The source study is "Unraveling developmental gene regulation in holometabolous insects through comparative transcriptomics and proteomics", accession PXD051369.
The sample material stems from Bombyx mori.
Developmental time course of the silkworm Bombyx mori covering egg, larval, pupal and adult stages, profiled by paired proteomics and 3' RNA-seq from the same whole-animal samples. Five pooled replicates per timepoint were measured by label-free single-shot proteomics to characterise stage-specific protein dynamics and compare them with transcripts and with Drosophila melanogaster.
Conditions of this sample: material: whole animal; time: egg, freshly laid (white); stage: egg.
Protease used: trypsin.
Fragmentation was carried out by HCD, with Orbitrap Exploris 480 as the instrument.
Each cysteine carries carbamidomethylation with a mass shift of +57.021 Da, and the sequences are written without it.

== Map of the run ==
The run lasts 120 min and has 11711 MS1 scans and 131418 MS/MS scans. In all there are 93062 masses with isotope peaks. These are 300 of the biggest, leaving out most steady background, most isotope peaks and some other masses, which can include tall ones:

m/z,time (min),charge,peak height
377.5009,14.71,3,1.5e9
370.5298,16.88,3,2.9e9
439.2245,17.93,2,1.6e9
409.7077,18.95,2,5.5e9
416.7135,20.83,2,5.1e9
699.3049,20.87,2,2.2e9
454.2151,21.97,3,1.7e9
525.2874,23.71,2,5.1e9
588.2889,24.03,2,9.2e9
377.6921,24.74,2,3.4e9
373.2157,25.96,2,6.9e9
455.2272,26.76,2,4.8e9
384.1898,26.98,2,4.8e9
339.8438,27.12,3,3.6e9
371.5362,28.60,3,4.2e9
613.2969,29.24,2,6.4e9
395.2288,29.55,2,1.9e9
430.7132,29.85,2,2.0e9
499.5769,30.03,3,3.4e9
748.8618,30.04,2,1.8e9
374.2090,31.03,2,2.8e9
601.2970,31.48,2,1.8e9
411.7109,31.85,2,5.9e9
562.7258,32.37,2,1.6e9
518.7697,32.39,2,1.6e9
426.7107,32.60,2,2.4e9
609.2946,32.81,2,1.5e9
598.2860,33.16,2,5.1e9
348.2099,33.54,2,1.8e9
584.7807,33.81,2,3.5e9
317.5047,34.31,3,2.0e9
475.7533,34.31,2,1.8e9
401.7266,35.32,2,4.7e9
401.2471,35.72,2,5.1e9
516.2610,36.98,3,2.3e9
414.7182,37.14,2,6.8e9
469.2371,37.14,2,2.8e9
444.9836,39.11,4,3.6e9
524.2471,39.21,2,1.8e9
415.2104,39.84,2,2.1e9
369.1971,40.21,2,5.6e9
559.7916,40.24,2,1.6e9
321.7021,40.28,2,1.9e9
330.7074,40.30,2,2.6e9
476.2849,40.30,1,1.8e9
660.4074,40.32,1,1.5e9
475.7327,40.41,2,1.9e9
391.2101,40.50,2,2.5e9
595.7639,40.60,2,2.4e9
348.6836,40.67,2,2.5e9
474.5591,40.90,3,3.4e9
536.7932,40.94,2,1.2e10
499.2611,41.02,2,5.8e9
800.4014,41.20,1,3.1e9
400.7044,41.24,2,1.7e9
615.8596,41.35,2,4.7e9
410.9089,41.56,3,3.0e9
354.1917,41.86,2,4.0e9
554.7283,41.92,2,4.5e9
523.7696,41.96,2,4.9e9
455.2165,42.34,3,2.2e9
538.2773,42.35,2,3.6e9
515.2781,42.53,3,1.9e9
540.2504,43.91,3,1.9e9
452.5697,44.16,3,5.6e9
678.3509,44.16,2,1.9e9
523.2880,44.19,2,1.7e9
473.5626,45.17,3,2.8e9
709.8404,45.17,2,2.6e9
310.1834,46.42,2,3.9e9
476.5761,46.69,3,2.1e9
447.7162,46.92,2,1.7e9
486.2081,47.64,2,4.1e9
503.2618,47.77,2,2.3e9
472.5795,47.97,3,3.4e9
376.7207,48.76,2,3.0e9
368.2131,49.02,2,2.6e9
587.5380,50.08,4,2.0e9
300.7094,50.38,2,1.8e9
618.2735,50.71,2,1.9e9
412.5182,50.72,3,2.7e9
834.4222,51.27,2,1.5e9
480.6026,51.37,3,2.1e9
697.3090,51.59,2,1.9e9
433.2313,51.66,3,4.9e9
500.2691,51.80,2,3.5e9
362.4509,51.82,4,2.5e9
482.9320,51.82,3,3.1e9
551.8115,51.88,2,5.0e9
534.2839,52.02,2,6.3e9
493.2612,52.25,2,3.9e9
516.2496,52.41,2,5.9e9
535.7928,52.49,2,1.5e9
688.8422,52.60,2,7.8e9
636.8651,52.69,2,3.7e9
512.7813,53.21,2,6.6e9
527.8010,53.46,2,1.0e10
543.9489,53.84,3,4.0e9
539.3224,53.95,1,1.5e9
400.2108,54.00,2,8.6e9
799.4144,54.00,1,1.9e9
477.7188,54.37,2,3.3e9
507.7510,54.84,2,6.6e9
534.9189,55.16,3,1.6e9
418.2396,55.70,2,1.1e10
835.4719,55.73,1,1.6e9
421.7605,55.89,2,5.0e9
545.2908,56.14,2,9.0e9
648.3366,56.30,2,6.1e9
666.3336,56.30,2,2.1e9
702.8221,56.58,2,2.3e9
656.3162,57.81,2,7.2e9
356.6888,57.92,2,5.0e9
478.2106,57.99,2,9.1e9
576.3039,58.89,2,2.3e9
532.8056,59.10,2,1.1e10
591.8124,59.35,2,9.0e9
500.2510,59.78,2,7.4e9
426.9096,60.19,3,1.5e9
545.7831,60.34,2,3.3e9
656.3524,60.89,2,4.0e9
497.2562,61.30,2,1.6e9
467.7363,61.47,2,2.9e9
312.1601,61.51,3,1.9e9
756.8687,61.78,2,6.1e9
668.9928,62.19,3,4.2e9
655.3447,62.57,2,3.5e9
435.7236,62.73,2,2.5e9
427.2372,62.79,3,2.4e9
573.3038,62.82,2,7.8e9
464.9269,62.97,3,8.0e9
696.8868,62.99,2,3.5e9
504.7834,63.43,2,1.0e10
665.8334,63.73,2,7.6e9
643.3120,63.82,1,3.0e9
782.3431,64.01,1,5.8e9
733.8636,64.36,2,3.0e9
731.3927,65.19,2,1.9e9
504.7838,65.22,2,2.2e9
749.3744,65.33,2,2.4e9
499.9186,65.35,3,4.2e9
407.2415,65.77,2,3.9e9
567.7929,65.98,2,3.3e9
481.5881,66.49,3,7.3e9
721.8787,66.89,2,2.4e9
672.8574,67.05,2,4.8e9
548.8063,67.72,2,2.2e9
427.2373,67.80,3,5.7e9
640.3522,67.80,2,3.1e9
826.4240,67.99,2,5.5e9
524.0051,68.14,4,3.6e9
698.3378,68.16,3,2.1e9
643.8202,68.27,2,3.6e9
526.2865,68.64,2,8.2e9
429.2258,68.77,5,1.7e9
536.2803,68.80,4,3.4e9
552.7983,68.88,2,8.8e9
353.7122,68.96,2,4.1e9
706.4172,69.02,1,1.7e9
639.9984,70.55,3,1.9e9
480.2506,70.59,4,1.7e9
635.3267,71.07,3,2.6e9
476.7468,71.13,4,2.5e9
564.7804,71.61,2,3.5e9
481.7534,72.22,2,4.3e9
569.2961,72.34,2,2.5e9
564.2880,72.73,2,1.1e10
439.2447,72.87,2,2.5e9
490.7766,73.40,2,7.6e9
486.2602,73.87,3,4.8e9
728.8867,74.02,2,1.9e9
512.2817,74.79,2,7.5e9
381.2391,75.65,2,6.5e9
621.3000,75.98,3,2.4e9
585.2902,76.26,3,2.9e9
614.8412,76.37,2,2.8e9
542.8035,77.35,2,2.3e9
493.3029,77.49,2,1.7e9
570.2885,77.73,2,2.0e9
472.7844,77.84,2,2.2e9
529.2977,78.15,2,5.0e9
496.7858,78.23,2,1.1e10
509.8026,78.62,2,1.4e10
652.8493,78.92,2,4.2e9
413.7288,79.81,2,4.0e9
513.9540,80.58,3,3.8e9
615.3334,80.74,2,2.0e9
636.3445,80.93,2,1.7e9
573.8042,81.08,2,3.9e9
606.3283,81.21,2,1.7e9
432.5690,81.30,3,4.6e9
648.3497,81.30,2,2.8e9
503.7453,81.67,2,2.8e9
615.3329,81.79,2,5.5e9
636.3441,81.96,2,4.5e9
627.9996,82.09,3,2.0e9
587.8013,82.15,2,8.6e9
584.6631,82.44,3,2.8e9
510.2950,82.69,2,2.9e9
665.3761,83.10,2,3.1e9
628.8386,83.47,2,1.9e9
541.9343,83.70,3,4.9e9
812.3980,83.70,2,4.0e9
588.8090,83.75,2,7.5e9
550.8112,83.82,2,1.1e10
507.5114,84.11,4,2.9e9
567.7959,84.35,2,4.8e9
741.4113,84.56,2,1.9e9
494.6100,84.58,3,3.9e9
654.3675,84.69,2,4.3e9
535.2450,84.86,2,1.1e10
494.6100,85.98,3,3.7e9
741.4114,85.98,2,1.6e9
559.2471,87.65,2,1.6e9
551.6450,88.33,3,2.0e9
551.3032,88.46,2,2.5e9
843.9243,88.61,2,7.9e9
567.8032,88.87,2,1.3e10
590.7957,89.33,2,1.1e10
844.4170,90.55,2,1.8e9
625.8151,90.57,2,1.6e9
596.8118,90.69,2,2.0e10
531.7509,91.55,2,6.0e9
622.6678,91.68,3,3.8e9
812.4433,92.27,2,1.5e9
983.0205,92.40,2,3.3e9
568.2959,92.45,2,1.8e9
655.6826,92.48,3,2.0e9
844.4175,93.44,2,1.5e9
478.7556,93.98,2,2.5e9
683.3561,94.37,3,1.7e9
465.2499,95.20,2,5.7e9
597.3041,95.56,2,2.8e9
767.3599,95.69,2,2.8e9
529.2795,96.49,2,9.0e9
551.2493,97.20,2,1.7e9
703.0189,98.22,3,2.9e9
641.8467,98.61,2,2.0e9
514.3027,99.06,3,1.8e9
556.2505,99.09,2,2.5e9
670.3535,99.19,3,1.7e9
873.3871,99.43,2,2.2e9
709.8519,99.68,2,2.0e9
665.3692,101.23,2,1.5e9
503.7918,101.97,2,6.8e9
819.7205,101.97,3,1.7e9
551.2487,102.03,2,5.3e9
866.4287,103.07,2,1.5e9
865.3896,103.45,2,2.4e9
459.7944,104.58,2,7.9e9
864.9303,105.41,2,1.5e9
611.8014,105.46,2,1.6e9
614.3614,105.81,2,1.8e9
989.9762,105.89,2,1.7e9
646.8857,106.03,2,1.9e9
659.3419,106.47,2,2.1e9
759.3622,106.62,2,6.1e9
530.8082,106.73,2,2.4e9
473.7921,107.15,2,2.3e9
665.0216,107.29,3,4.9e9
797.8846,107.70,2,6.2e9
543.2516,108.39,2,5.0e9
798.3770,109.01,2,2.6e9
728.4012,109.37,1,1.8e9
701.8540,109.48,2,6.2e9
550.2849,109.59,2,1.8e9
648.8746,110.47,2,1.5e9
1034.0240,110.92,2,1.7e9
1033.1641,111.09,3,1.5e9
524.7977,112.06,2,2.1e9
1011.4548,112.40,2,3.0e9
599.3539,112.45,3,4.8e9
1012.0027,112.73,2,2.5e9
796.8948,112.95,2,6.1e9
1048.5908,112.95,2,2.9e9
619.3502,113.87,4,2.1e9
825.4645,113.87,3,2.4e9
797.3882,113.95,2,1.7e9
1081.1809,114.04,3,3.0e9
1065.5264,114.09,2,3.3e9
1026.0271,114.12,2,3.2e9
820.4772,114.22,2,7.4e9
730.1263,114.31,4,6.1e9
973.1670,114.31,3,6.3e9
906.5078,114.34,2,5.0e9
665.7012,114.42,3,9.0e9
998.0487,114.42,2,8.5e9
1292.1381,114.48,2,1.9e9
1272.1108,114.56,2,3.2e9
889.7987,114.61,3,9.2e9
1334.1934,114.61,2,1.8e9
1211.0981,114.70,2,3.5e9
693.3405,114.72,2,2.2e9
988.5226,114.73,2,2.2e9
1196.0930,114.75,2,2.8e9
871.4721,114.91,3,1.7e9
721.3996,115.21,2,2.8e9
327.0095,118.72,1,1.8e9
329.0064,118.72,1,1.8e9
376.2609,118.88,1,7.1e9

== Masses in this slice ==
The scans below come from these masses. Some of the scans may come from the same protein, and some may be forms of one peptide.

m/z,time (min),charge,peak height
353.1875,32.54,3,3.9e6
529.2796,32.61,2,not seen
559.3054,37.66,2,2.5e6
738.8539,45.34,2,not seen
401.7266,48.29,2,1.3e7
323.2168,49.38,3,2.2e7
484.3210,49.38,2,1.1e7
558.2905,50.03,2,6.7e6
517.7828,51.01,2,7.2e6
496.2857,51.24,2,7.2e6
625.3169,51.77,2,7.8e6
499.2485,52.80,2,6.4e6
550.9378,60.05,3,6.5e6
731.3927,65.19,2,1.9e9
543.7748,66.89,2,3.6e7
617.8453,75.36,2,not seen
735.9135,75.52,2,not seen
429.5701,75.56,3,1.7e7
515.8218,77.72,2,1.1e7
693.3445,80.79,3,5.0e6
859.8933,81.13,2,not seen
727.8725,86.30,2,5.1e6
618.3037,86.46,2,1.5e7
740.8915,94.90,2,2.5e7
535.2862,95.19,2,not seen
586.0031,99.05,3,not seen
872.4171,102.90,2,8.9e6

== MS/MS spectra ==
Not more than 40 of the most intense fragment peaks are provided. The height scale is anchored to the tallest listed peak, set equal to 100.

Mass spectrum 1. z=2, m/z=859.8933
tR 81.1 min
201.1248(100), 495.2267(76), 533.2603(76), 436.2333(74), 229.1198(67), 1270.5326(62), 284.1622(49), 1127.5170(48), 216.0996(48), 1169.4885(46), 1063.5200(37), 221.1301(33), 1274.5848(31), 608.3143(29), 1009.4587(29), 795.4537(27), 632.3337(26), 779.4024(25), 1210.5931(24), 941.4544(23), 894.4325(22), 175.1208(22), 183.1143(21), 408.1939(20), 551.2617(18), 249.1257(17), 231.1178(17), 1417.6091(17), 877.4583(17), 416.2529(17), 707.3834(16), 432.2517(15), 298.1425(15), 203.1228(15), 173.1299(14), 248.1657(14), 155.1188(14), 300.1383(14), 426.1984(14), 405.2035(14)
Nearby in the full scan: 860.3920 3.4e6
ID: ISTFTCDDFVGAEEK (confidence 90%)
From: Cathepsin O (A0A8R2M085)
Fragment matches:
173.1299: a2
183.1143: b2-H2O
201.1248: b2
284.1622: b3-H2O
405.2035: y3
533.2603: y5
632.3337: y6
779.4024: y7
894.4325: y8
1009.4587: y9
1169.4885: y10
1270.5326: y11
1417.6091: y12

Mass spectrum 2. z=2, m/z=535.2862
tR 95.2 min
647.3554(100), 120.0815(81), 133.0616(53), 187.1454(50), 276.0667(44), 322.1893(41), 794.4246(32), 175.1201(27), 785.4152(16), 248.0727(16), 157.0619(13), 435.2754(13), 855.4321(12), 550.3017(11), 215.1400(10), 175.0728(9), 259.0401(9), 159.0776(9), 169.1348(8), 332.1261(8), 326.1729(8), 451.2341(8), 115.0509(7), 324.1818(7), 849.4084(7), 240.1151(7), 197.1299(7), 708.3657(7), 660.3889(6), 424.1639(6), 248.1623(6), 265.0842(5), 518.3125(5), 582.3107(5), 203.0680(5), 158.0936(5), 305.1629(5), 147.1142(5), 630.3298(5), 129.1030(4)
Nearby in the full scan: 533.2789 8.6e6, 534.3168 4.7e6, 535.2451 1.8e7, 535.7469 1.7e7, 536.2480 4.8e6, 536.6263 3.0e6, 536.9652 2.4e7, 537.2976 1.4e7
ID: TLFSLMETK (confidence 70%)
From: Translin-associated protein X (A0A8R2AMR5), if the peptide is right
Fragment matches:
120.0815: Imm-F
129.1030: y1-H2O
147.1142: y1
187.1454: a2
197.1299: b2-H2O
215.1400: b2
248.1623: y2
708.3657: y6
855.4321: y7
Another precursor seems to contribute: DCFPVEFR (2+, m/z 535.25): y1 175.1201, b2 276.0667, y2 322.1893, y3 451.2341, y4 550.3017, y5 647.3554, y6 794.4246

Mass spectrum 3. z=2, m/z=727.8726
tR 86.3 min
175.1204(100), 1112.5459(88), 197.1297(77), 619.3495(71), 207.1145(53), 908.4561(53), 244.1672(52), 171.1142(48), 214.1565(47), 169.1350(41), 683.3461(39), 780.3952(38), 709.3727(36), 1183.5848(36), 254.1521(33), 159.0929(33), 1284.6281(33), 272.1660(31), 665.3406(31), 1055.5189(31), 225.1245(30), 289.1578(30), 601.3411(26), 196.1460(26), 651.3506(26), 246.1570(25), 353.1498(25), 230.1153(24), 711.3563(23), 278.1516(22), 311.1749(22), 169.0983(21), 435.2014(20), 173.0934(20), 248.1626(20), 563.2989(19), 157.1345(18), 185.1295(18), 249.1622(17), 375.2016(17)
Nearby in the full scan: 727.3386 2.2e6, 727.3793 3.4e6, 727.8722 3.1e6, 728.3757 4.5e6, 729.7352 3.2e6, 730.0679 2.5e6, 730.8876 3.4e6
ID: AVTAGFQEYIEAR (confidence 99%)
From: Translin-associated protein X (A0A8R2AMR5)
Fragment matches:
171.1142: b2
173.0934: TA internal
175.1204: y1
230.1153: TAG internal
244.1672: a3
246.1570: y2
254.1521: b3-H2O
272.1660: b3
375.2016: y3
651.3506: y5
683.3461: y12-H2O 2+
780.3952: y6
908.4561: y7
1055.5189: y8
1112.5459: y9
1183.5848: y10
1284.6281: y11

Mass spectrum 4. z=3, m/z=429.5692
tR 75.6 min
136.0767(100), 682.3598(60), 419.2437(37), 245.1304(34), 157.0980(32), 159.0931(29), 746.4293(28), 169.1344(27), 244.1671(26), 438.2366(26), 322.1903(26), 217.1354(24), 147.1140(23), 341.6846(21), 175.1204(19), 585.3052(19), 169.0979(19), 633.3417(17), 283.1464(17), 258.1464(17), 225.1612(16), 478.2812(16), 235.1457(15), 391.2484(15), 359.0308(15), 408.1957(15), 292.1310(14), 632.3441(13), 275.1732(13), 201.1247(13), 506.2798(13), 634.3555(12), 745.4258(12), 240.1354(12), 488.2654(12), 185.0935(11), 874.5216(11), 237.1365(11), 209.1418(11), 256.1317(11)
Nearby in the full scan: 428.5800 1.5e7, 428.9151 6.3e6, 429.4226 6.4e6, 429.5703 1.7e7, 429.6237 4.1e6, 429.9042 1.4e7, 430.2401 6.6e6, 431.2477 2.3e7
ID: SPALHVPFYQK (confidence 99%)
From: UDP-glucuronosyltransferase (100500754, A0A8R2C8H1)
Fragment matches:
136.0767: Imm-Y
147.1140: y1
157.0980: a2
169.0979: PA internal
185.0935: b2
209.1418: HV-CO internal
217.1354: PF-CO internal
237.1365: HV internal
245.1304: PF internal
256.1317: b3
258.1464: y2-NH3
275.1732: y2
292.1310: YQ internal
322.1903: ALH internal
341.6846: y5 2+
408.1957: PFY internal
419.2437: PALH internal
438.2366: y3
478.2812: a5
488.2654: b5-H2O
506.2798: b5
585.3052: y4
682.3598: y5

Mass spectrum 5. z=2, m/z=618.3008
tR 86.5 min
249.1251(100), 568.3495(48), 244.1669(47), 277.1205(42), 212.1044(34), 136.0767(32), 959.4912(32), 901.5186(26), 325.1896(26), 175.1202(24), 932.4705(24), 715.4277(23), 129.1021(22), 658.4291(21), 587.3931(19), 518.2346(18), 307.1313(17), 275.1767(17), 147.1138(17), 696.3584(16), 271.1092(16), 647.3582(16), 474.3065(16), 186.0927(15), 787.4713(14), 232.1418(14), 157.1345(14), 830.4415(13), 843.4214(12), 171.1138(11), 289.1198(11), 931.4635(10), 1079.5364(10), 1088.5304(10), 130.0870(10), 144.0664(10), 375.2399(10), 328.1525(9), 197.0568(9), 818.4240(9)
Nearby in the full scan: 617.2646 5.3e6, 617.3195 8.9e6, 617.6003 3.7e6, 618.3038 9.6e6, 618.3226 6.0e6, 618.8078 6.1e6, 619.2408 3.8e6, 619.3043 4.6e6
ID: FEEDFPNLPK (confidence 90%)
From: UDP-glucuronosyltransferase (100500754, A0A8R2C8H1)
Fragment matches:
129.1021: y1-H2O
130.0870: y1-NH3
147.1138: y1
212.1044: PN internal
244.1669: y2
249.1251: a2
277.1205: b2
325.1896: PNL internal
568.3495: y5
830.4415: y7
959.4912: y8
1088.5304: y9

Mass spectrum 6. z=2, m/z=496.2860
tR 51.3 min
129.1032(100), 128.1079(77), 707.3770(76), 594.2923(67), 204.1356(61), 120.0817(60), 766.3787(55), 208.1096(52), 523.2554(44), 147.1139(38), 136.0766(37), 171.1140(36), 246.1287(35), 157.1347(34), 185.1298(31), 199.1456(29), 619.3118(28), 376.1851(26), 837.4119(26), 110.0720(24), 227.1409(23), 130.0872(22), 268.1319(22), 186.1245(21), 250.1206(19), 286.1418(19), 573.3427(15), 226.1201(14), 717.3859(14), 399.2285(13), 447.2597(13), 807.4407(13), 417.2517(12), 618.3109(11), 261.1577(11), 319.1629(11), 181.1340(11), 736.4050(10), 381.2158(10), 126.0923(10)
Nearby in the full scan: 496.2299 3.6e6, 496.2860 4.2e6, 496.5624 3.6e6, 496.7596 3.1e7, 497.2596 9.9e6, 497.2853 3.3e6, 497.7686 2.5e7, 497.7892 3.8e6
ID: LAAYGVGVNK (confidence 99%)
From: DICER-2 (Dicer-2, D7UT11)
Fragment matches:
129.1032: y1-H2O
130.0872: y1-NH3
136.0766: Imm-Y
147.1139: y1
157.1347: a2
185.1298: b2
261.1577: y2
417.2517: y4
573.3427: y6
736.4050: y7
807.4407: y8

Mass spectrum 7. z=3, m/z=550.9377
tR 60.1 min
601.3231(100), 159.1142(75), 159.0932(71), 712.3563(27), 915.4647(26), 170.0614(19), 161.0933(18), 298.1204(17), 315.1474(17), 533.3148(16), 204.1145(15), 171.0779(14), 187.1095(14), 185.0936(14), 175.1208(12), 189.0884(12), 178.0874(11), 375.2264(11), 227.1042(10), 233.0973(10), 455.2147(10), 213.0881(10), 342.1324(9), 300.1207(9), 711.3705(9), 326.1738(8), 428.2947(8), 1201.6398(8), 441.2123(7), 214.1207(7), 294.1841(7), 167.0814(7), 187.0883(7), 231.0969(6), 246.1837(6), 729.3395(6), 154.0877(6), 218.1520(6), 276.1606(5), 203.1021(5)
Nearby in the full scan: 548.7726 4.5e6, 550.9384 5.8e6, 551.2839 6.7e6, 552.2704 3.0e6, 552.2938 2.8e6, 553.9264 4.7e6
ID: STEMPDEMKQNLVK via the M+1 peak (confidence 35%)
From: UDP-glucuronosyltransferase (100500754, A0A8R2C8H1), if the peptide is right
Fragment matches:
161.0933: a2
171.0779: b2-H2O
189.0884: b2
246.1837: y2
300.1207: b3-H2O
342.1324: PDE internal
601.3231: y10 2+
1201.6398: y10

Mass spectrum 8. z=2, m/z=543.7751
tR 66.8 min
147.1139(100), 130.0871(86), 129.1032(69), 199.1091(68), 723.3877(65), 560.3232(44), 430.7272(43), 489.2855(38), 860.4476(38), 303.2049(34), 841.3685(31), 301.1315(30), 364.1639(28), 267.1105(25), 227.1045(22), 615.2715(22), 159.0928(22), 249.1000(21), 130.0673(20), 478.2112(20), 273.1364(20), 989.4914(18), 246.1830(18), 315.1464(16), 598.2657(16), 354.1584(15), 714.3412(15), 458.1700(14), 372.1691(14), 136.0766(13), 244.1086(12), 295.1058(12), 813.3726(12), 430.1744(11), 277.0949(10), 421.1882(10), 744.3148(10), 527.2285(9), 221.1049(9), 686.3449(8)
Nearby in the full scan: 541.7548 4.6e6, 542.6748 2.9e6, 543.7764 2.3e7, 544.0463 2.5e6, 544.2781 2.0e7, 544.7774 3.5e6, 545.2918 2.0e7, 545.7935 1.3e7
ID: no reliable match

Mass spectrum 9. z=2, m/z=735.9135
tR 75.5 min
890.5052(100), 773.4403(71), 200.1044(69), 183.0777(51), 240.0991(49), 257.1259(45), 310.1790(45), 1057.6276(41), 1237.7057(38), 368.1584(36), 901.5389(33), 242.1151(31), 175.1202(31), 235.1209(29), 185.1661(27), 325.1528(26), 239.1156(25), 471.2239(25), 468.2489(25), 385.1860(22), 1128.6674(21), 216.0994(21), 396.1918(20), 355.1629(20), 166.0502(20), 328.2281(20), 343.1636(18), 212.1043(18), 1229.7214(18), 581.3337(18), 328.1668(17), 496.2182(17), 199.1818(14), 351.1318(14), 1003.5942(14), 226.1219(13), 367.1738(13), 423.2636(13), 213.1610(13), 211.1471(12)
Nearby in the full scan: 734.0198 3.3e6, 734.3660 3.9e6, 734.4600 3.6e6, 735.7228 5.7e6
ID: [Acetyl]-AQTAGVKPMTIVGR (confidence 99%)
From: Uncharacterized protein (778510, A0FDR2)
Fragment matches:
175.1202: y1
242.1151: b2
325.1528: b3-H2O
343.1636: b3
396.1918: b4-H2O
471.2239: b5
773.4403: y7
901.5389: y8
1057.6276: y10
1128.6674: y11
1229.7214: y12
Another precursor seems to contribute: AQQQQQQQPHIPQELLYK (3+, m/z 735.72): b2 200.1044, y2 310.1790, b3 328.1668, y3 423.2636, y7 890.5052, y8 1003.5942, y10 1237.7057

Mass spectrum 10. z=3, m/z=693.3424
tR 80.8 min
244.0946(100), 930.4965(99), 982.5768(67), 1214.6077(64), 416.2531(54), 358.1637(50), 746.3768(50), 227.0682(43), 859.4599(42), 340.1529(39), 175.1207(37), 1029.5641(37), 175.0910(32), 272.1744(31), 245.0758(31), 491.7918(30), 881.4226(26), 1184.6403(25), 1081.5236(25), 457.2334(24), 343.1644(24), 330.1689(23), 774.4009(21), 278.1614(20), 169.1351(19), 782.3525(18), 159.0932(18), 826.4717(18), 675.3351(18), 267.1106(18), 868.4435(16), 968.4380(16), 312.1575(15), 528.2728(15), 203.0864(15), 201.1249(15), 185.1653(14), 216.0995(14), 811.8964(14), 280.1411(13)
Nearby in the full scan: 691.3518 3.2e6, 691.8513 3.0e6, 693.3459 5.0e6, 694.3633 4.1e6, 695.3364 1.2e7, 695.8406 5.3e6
ID: DQVLAAHEPVHVEEYWR (confidence 90%)
From: Uncharacterized protein (778510, A0FDR2)
Fragment matches:
159.0932: Imm-W
175.1207: y1
216.0995: a2
227.0682: b2-NH3
244.0946: b2
280.1411: AAH internal
340.1529: VEE-H2O internal
343.1644: b3
358.1637: VEE internal
782.3525: y5
811.8964: y13 2+
868.4435: y14 2+
881.4226: y6
1214.6077: y9

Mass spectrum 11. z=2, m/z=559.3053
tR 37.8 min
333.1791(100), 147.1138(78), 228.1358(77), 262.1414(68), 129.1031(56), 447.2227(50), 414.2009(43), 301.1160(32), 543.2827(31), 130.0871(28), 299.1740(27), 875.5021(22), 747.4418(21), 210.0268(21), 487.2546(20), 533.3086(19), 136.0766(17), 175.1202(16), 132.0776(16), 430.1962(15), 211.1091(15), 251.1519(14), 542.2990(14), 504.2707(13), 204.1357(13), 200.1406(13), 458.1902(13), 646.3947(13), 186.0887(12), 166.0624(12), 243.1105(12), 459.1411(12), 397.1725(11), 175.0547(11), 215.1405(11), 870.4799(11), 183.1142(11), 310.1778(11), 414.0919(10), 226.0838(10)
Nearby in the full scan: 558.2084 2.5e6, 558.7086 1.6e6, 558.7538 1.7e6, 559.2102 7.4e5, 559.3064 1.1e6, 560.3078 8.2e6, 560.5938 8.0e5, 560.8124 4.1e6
ID: NQQTLSTVAR (confidence 90%)
From: Translin-associated protein X (A0A8R2AMR5)
Fragment matches:
175.1202: y1
226.0838: b2-NH3
243.1105: b2
533.3086: y5
646.3947: y6
747.4418: y7
875.5021: y8

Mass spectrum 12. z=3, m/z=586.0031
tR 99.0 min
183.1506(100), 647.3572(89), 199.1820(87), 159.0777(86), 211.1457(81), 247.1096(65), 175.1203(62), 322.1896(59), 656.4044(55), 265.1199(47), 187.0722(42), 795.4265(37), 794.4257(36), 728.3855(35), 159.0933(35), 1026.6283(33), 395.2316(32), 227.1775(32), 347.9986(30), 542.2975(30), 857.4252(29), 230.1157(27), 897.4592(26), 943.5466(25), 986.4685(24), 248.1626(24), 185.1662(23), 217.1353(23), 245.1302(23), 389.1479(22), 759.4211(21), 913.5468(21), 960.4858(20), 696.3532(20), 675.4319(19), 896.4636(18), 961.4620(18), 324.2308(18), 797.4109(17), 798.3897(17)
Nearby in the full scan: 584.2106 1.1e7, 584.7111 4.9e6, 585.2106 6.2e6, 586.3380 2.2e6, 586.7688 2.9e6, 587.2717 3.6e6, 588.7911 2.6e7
ID: EYNPLILEKPGELLK (confidence 90%)
From: DICER-2 (Dicer-2, D7UT11)
Fragment matches:
265.1199: a2
389.1479: b3-H2O
542.2975: b9-NH3 2+
656.4044: y6
675.4319: y12 2+
913.5468: y8
1026.6283: y9

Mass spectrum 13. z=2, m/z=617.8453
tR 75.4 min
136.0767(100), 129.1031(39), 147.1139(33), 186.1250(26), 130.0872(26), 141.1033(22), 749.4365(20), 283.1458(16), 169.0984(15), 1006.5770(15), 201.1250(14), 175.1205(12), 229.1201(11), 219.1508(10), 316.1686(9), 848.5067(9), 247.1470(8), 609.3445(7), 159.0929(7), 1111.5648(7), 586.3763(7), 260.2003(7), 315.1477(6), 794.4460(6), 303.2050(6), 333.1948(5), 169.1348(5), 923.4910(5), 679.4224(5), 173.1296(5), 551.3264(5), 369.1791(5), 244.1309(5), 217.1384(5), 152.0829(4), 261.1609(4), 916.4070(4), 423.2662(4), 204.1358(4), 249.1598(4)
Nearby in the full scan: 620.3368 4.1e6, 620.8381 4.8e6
ID: VESAVYALQVR (confidence 99%)
From: Translin-associated protein X (A0A8R2AMR5)
Fragment matches:
136.0767: Imm-Y
175.1205: y1
201.1250: a2
229.1201: b2
369.1791: b4-H2O
586.3763: y5
749.4365: y6
848.5067: y7
1006.5770: y9

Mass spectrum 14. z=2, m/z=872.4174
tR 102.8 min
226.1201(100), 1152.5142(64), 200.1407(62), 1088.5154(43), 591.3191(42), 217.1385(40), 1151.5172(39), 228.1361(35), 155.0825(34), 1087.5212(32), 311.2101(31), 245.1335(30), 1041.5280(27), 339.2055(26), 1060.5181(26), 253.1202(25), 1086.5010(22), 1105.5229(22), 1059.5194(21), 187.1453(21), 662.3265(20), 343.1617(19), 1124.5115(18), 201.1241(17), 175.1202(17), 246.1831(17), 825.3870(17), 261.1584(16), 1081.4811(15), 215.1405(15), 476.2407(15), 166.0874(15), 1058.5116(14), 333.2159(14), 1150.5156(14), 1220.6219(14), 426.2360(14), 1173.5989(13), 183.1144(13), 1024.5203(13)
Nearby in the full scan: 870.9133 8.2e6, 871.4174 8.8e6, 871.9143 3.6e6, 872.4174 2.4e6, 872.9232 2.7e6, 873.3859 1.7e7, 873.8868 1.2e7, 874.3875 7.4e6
ID: MILLDAMENETGYDK via the M+1 peak (confidence 15%); else WRWAGHVARMSDDR via the M+1 peak (confidence 15%)
Another sequence also explains some of the peaks.
From: DICER-2 (Dicer-2, D7UT11), if the peptide is right
Fragment matches under the best match:
217.1385: a2
245.1335: b2

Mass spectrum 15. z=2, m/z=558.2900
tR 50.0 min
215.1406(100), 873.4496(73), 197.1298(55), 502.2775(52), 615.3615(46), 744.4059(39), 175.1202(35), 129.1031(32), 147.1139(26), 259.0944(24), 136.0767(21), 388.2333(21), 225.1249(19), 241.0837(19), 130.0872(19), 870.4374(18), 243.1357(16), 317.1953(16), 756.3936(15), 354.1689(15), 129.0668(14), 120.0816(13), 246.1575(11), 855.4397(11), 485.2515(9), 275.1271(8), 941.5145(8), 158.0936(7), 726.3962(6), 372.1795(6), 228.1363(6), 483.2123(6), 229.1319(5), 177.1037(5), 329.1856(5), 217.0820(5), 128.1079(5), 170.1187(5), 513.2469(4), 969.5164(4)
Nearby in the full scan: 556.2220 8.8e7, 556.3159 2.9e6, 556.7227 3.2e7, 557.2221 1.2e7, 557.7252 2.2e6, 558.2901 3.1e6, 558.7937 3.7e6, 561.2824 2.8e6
ID: EIEELNAAAR (confidence 99%)
From: Cathepsin O (A0A8R2M085)
Fragment matches:
158.0936: y1-NH3
175.1202: y1
215.1406: a2
225.1249: b2-H2O
228.1363: LN internal
229.1319: y2-NH3
241.0837: EE-H2O internal
243.1357: b2
246.1575: y2
259.0944: EE internal
317.1953: y3
354.1689: b3-H2O
372.1795: b3
388.2333: y4
483.2123: b4-H2O
485.2515: y5-NH3
502.2775: y5
615.3615: y6
726.3962: y7-H2O
744.4059: y7
855.4397: y8-H2O
873.4496: y8
969.5164: y9-NH3

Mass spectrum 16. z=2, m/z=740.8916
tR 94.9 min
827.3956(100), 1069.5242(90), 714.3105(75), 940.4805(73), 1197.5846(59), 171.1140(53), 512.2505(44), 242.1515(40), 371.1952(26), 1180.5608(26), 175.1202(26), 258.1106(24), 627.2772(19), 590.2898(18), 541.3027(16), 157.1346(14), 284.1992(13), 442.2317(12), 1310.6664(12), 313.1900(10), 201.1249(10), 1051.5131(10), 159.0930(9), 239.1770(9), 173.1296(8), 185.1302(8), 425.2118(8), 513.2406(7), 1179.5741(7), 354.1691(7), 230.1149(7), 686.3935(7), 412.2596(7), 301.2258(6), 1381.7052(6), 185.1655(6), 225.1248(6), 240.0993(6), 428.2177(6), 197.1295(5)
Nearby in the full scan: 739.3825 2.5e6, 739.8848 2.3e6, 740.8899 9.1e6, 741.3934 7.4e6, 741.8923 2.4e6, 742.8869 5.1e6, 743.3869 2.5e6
ID: VAIQEILSDSSYR (confidence 99%)
From: UDP-glucuronosyltransferase (100500754, A0A8R2C8H1)
Fragment matches:
157.1346: AI-CO internal
171.1140: b2
173.1296: LS-CO internal
175.1202: y1
185.1302: AI internal
201.1249: LS internal
230.1149: QE-CO internal
240.0993: QE-H2O internal
242.1515: IQ internal
258.1106: QE internal
284.1992: b3
313.1900: AIQ internal
371.1952: IQE internal
412.2596: b4
442.2317: AIQE internal
512.2505: y4
541.3027: b5
590.2898: y10-H2O 2+
627.2772: y5
714.3105: y6
827.3956: y7
940.4805: y8
1051.5131: y9-H2O
1069.5242: y9
1179.5741: y10-H2O
1180.5608: y10-NH3
1197.5846: y10
1310.6664: y11
1381.7052: y12

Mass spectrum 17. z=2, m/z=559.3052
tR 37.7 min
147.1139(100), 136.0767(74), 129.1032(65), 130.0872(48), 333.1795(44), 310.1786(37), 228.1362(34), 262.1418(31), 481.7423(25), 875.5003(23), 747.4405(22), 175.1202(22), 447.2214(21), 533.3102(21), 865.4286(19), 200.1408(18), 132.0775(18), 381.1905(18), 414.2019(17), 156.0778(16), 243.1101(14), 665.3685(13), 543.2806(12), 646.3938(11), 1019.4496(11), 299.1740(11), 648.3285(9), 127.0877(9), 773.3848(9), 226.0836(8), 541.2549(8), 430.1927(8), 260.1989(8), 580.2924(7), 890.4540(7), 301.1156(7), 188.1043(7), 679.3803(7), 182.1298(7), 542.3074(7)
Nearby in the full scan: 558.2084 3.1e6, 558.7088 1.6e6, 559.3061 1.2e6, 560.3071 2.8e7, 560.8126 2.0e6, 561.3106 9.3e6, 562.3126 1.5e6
The same precursor as scan 11 and at about the same time. Shared peaks include that scan's b2, y1, y5, y6, y7 and y8.
ID: NQQTLSTVAR (confidence 99%)
From: Translin-associated protein X (A0A8R2AMR5)
Fragment matches:
175.1202: y1
226.0836: b2-NH3
243.1101: b2
533.3102: y5
646.3938: y6
747.4405: y7
773.3848: b7
875.5003: y8

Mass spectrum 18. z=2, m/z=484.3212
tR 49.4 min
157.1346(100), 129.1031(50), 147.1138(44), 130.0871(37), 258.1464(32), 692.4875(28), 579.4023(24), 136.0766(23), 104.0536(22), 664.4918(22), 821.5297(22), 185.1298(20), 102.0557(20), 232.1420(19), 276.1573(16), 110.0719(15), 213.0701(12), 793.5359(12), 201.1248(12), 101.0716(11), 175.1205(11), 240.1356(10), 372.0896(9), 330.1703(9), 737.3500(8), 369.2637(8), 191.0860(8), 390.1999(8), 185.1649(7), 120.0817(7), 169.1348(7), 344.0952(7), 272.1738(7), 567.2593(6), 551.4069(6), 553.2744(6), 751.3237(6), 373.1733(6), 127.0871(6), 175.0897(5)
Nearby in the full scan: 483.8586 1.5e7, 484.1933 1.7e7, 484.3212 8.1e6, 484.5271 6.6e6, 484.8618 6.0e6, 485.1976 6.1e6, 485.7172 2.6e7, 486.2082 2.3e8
ID: LVRPLIEK (confidence 99%)
From: UDP-glucuronosyltransferase (100500754, A0A8R2C8H1)
Fragment matches:
102.0557: Imm-E
129.1031: y1-H2O
130.0871: y1-NH3
147.1138: y1
185.1649: a2
258.1464: y2-H2O
276.1573: y2
369.2637: b3
551.4069: a5
579.4023: b5
664.4918: a6
692.4875: b6
793.5359: a7
821.5297: b7

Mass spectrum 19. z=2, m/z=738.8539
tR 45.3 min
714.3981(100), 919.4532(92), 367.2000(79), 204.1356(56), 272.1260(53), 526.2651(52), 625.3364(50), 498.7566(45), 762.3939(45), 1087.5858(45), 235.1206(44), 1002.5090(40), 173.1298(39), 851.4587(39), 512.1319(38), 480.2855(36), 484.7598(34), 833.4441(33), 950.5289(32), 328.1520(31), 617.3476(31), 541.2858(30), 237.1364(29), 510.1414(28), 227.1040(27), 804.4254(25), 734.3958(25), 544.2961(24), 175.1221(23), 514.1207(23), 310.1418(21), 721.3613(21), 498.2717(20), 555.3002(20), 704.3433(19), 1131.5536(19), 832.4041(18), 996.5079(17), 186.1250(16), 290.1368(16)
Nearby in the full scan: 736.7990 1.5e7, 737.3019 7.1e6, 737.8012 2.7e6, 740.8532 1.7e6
ID: [Acetyl]-TTTEGIQYHEQK (confidence 90%)
From: DICER-2 (Dicer-2, D7UT11)
Fragment matches:
227.1040: b2-H2O
328.1520: b3-H2O
704.3433: y5
832.4041: y6
1002.5090: y8
1131.5536: y9

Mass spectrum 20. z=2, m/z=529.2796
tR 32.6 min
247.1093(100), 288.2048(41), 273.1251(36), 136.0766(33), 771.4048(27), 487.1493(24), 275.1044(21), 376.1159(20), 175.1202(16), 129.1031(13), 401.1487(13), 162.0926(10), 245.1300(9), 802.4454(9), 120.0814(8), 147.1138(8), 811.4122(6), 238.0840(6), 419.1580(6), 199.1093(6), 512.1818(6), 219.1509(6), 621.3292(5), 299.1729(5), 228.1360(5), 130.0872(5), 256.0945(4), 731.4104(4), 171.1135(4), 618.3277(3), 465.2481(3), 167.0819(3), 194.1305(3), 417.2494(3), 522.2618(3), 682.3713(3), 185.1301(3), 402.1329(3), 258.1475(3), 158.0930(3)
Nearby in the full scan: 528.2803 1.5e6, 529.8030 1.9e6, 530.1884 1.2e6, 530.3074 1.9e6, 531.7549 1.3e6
ID: FVEHQIER (confidence 90%)
From: DICER-2 (Dicer-2, D7UT11)
Fragment matches:
120.0814: Imm-F
158.0930: y1-NH3
175.1202: y1
219.1509: a2
417.2494: y3
682.3713: y5
811.4122: y6

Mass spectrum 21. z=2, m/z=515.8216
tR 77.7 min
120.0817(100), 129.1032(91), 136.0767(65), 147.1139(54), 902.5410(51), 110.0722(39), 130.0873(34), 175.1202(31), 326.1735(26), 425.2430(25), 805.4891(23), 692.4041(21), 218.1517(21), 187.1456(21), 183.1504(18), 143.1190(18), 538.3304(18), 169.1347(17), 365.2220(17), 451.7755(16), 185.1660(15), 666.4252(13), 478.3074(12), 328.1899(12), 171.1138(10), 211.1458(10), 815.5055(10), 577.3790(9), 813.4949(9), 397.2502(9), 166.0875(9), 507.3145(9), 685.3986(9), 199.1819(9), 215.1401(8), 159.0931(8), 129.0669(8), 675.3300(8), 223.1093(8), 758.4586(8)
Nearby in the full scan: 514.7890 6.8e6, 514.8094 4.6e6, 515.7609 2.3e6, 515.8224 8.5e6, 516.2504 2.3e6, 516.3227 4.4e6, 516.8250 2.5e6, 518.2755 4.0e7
ID: KPLDVLFAK (confidence 99%)
From: Uncharacterized protein (778510, A0FDR2)
Fragment matches:
120.0817: Imm-F
129.1032: y1-H2O
130.0873: y1-NH3
147.1139: y1
183.1504: PL-CO internal
211.1458: PL internal
218.1517: y2
326.1735: PLD internal
328.1899: LDV internal
365.2220: y3
425.2430: PLDV internal
451.7755: y8 2+
478.3074: y4
507.3145: p-NH3 2+
538.3304: PLDVL internal
577.3790: y5
666.4252: b6
685.3986: PLDVLF internal
692.4041: y6
805.4891: y7
813.4949: b7
902.5410: y8

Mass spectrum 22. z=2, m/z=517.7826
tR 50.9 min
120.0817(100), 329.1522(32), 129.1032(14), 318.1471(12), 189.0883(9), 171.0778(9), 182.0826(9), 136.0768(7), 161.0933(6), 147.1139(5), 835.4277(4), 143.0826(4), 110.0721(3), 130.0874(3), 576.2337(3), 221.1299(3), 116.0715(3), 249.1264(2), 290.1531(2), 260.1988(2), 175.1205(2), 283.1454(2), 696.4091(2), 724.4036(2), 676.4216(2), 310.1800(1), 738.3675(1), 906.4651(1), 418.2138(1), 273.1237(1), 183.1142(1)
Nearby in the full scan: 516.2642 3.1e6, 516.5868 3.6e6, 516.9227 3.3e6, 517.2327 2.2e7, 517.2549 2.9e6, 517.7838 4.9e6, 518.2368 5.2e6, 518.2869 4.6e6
ID: KAPSFEDLK (confidence 99%)
From: UDP-glucuronosyltransferase (100500754, A0A8R2C8H1)
Fragment matches:
120.0817: Imm-F
129.1032: y1-H2O
130.0874: y1-NH3
147.1139: y1
183.1142: b2-NH3
260.1988: y2
418.2138: y7 2+
576.2337: PSFED internal
738.3675: y6
835.4277: y7
906.4651: y8

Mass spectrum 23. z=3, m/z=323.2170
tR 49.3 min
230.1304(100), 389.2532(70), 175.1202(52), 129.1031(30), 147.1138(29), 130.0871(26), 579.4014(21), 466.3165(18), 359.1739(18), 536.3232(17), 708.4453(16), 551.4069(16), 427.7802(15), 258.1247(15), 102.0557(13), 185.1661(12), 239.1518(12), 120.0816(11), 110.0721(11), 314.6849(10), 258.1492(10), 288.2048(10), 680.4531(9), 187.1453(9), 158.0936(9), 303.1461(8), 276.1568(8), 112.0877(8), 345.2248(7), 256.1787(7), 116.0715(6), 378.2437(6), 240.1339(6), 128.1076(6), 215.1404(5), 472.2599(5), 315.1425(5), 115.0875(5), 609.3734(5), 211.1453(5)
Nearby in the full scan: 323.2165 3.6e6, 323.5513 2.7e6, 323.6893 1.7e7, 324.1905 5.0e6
Same neutral mass as scan 18, at another charge and at about the same time. Shared peaks include scan 18's b5, y1 and y2.
ID: LVRPLIEK (confidence 99%)
From: UDP-glucuronosyltransferase (100500754, A0A8R2C8H1)
Fragment matches:
102.0557: Imm-E
112.0877: Imm-R-NH3
129.1031: y1-H2O
130.0871: y1-NH3
147.1138: y1
185.1661: a2
258.1492: y2-H2O
276.1568: y2
378.2437: y6 2+
427.7802: y7 2+
466.3165: b4
551.4069: a5
579.4014: b5

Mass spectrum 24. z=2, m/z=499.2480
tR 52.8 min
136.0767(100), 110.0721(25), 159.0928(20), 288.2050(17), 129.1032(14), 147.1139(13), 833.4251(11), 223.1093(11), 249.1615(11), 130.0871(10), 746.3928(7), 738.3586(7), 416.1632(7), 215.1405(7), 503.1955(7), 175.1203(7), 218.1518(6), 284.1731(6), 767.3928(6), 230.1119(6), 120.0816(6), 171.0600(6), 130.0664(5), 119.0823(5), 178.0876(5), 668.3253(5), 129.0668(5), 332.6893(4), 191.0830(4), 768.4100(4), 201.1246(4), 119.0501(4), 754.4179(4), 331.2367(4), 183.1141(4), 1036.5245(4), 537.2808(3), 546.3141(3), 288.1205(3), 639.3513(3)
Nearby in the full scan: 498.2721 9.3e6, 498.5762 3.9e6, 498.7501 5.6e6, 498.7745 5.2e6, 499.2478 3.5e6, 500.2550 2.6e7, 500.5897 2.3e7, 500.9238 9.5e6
ID: no confident match

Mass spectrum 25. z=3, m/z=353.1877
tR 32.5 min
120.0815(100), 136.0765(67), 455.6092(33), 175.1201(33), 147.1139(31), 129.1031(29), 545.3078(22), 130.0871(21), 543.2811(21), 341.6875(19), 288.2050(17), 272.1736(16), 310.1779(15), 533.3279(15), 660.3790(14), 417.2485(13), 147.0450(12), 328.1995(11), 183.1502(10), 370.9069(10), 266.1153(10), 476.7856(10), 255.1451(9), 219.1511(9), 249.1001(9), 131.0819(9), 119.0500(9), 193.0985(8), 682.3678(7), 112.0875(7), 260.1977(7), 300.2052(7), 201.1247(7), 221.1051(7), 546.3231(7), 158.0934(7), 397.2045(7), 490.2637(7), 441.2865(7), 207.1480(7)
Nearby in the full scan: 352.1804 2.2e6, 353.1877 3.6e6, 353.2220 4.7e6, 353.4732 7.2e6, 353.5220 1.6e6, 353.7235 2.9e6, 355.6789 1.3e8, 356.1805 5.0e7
The same neutral mass as scan 20, in a different charge state and at about the same time. Recurring here: scan 20's y1, y3 and y5.
ID: FVEHQIER (confidence 99%)
From: DICER-2 (Dicer-2, D7UT11)
Fragment matches:
112.0875: Imm-R-NH3
120.0815: Imm-F
158.0934: y1-NH3
175.1201: y1
219.1511: a2
341.6875: y5 2+
397.2045: y6-H2O 2+
417.2485: y3
545.3078: y4
682.3678: y5

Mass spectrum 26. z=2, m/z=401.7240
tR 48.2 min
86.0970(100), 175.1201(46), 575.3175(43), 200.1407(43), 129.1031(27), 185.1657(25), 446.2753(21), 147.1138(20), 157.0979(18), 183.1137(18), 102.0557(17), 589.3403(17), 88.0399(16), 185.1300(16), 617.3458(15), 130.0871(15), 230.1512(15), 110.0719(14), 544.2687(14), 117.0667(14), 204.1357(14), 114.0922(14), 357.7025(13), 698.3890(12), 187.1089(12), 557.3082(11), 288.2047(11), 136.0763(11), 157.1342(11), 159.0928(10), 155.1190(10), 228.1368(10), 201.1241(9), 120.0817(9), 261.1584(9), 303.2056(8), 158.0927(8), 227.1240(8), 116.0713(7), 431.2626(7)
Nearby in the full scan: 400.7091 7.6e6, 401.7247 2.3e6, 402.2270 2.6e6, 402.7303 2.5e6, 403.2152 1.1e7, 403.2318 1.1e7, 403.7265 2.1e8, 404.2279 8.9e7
ID: SPHLYGK via the M+1 peak (confidence 75%); else NLESALR (confidence 10%)
Another sequence also explains some of the peaks.
From: Cathepsin O (A0A8R2M085), if the peptide is right
Fragment matches under the best match:
86.0970: Imm-L/I
110.0719: Imm-H
129.1031: y1-H2O
130.0871: y1-NH3
136.0763: Imm-Y
147.1138: y1
157.0979: a2
187.1089: y2-NH3
204.1357: y2
357.7025: y6 2+
617.3458: y5

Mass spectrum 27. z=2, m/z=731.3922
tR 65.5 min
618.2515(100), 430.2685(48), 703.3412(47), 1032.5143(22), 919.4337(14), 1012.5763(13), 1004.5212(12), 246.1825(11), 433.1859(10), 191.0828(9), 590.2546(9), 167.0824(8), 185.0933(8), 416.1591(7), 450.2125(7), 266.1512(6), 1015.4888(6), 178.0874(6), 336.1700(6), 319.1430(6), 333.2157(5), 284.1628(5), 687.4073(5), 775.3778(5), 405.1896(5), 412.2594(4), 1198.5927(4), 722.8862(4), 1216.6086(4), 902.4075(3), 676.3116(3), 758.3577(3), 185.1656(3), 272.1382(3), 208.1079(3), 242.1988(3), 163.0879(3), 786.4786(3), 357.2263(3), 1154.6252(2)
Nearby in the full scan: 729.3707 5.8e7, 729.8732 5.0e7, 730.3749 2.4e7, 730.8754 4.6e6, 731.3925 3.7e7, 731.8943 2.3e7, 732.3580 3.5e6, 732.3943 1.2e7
ID: unidentified

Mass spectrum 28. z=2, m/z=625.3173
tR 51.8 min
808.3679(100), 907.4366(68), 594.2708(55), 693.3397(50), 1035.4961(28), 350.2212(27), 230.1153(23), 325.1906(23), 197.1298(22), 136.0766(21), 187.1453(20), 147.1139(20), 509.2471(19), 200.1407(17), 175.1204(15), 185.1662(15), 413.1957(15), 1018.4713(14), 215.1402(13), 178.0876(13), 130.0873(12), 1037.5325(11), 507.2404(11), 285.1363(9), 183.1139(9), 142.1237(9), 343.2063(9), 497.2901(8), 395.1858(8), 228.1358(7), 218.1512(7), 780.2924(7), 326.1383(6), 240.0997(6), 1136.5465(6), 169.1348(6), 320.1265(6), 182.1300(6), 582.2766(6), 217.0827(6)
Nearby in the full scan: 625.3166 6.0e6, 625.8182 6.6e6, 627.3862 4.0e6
ID: LTQVDVSSNMR (confidence 99%)
From: UDP-glucuronosyltransferase (100500754, A0A8R2C8H1)
Fragment matches:
175.1204: y1
187.1453: a2
197.1298: b2-H2O
200.1407: QV-CO internal
215.1402: b2
228.1358: QV internal
230.1153: TQ internal
325.1906: b3-H2O
507.2404: y4
509.2471: y9-H2O 2+
594.2708: y5
693.3397: y6
808.3679: y7
907.4366: y8
1018.4713: y9-NH3
1035.4961: y9
1136.5465: y10

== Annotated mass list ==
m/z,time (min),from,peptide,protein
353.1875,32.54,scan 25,FVEHQIER,Dicer-2
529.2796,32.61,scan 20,FVEHQIER,Dicer-2
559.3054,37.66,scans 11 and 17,NQQTLSTVAR,Translin-associated protein X (A0A8R2AMR5)
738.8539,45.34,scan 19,[Acetyl]-TTTEGIQYHEQK,Dicer-2
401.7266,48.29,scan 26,SPHLYGK via the M+1 peak (uncertain),"Cathepsin O (A0A8R2M085), if the peptide is right"
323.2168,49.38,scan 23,LVRPLIEK,UDP-glucuronosyltransferase (A0A8R2C8H1)
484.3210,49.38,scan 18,LVRPLIEK,UDP-glucuronosyltransferase (A0A8R2C8H1)
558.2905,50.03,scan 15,EIEELNAAAR,Cathepsin O (A0A8R2M085)
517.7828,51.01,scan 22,KAPSFEDLK,UDP-glucuronosyltransferase (A0A8R2C8H1)
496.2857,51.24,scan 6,LAAYGVGVNK,Dicer-2
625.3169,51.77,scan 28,LTQVDVSSNMR,UDP-glucuronosyltransferase (A0A8R2C8H1)
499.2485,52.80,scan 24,unknown,-
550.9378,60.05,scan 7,STEMPDEMKQNLVK via the M+1 peak (only a guess),"UDP-glucuronosyltransferase (A0A8R2C8H1), if the peptide is right"
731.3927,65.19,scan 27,unknown,-
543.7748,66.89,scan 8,unknown,-
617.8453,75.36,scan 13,VESAVYALQVR,Translin-associated protein X (A0A8R2AMR5)
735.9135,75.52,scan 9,[Acetyl]-AQTAGVKPMTIVGR,Uncharacterized protein (A0FDR2)
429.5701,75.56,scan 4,SPALHVPFYQK,UDP-glucuronosyltransferase (A0A8R2C8H1)
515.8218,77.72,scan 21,KPLDVLFAK,Uncharacterized protein (A0FDR2)
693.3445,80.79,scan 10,DQVLAAHEPVHVEEYWR,Uncharacterized protein (A0FDR2)
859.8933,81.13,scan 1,ISTFTCDDFVGAEEK,Cathepsin O (A0A8R2M085)
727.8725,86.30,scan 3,AVTAGFQEYIEAR,Translin-associated protein X (A0A8R2AMR5)
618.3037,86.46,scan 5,FEEDFPNLPK,UDP-glucuronosyltransferase (A0A8R2C8H1)
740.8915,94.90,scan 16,VAIQEILSDSSYR,UDP-glucuronosyltransferase (A0A8R2C8H1)
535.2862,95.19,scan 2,TLFSLMETK (uncertain),"Translin-associated protein X (A0A8R2AMR5), if the peptide is right"
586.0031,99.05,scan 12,EYNPLILEKPGELLK,Dicer-2
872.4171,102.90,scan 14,MILLDAMENETGYDK via the M+1 peak (only a guess),"Dicer-2, if the peptide is right"

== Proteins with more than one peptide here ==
- Scans 1 and 15: 2 peptides of Cathepsin O (A0A8R2M085). These scans cover residues 69-78 and 279-293 of its 754 residues. Scan 26 may belong here too.
- Scans 3, 11, 13 and 17: 3 peptides of Translin-associated protein X (A0A8R2AMR5). These scans cover residues 14-23, 120-132 and 242-252 of its 280 residues. Scan 2 may belong here too.
- Scans 4, 5, 16, 18, 22, 23 and 28: 6 peptides of UDP-glucuronosyltransferase (100500754, A0A8R2C8H1). These scans cover residues 76-86, 230-237, 241-249, 340-349, 427-439 and 478-488 of its 531 residues. Scan 7 may belong here too.
- Scans 6, 12, 19, 20 and 25: 4 peptides of DICER-2 (Dicer-2, D7UT11). These scans cover residues 2-13, 377-391, 1530-1537 and 1651-1660 of its 1677 residues. Scan 14 may belong here too.
- Scans 9, 10 and 21: 3 peptides of Uncharacterized protein (778510, A0FDR2). These scans cover residues 2-15, 40-56 and 68-76 of its 160 residues.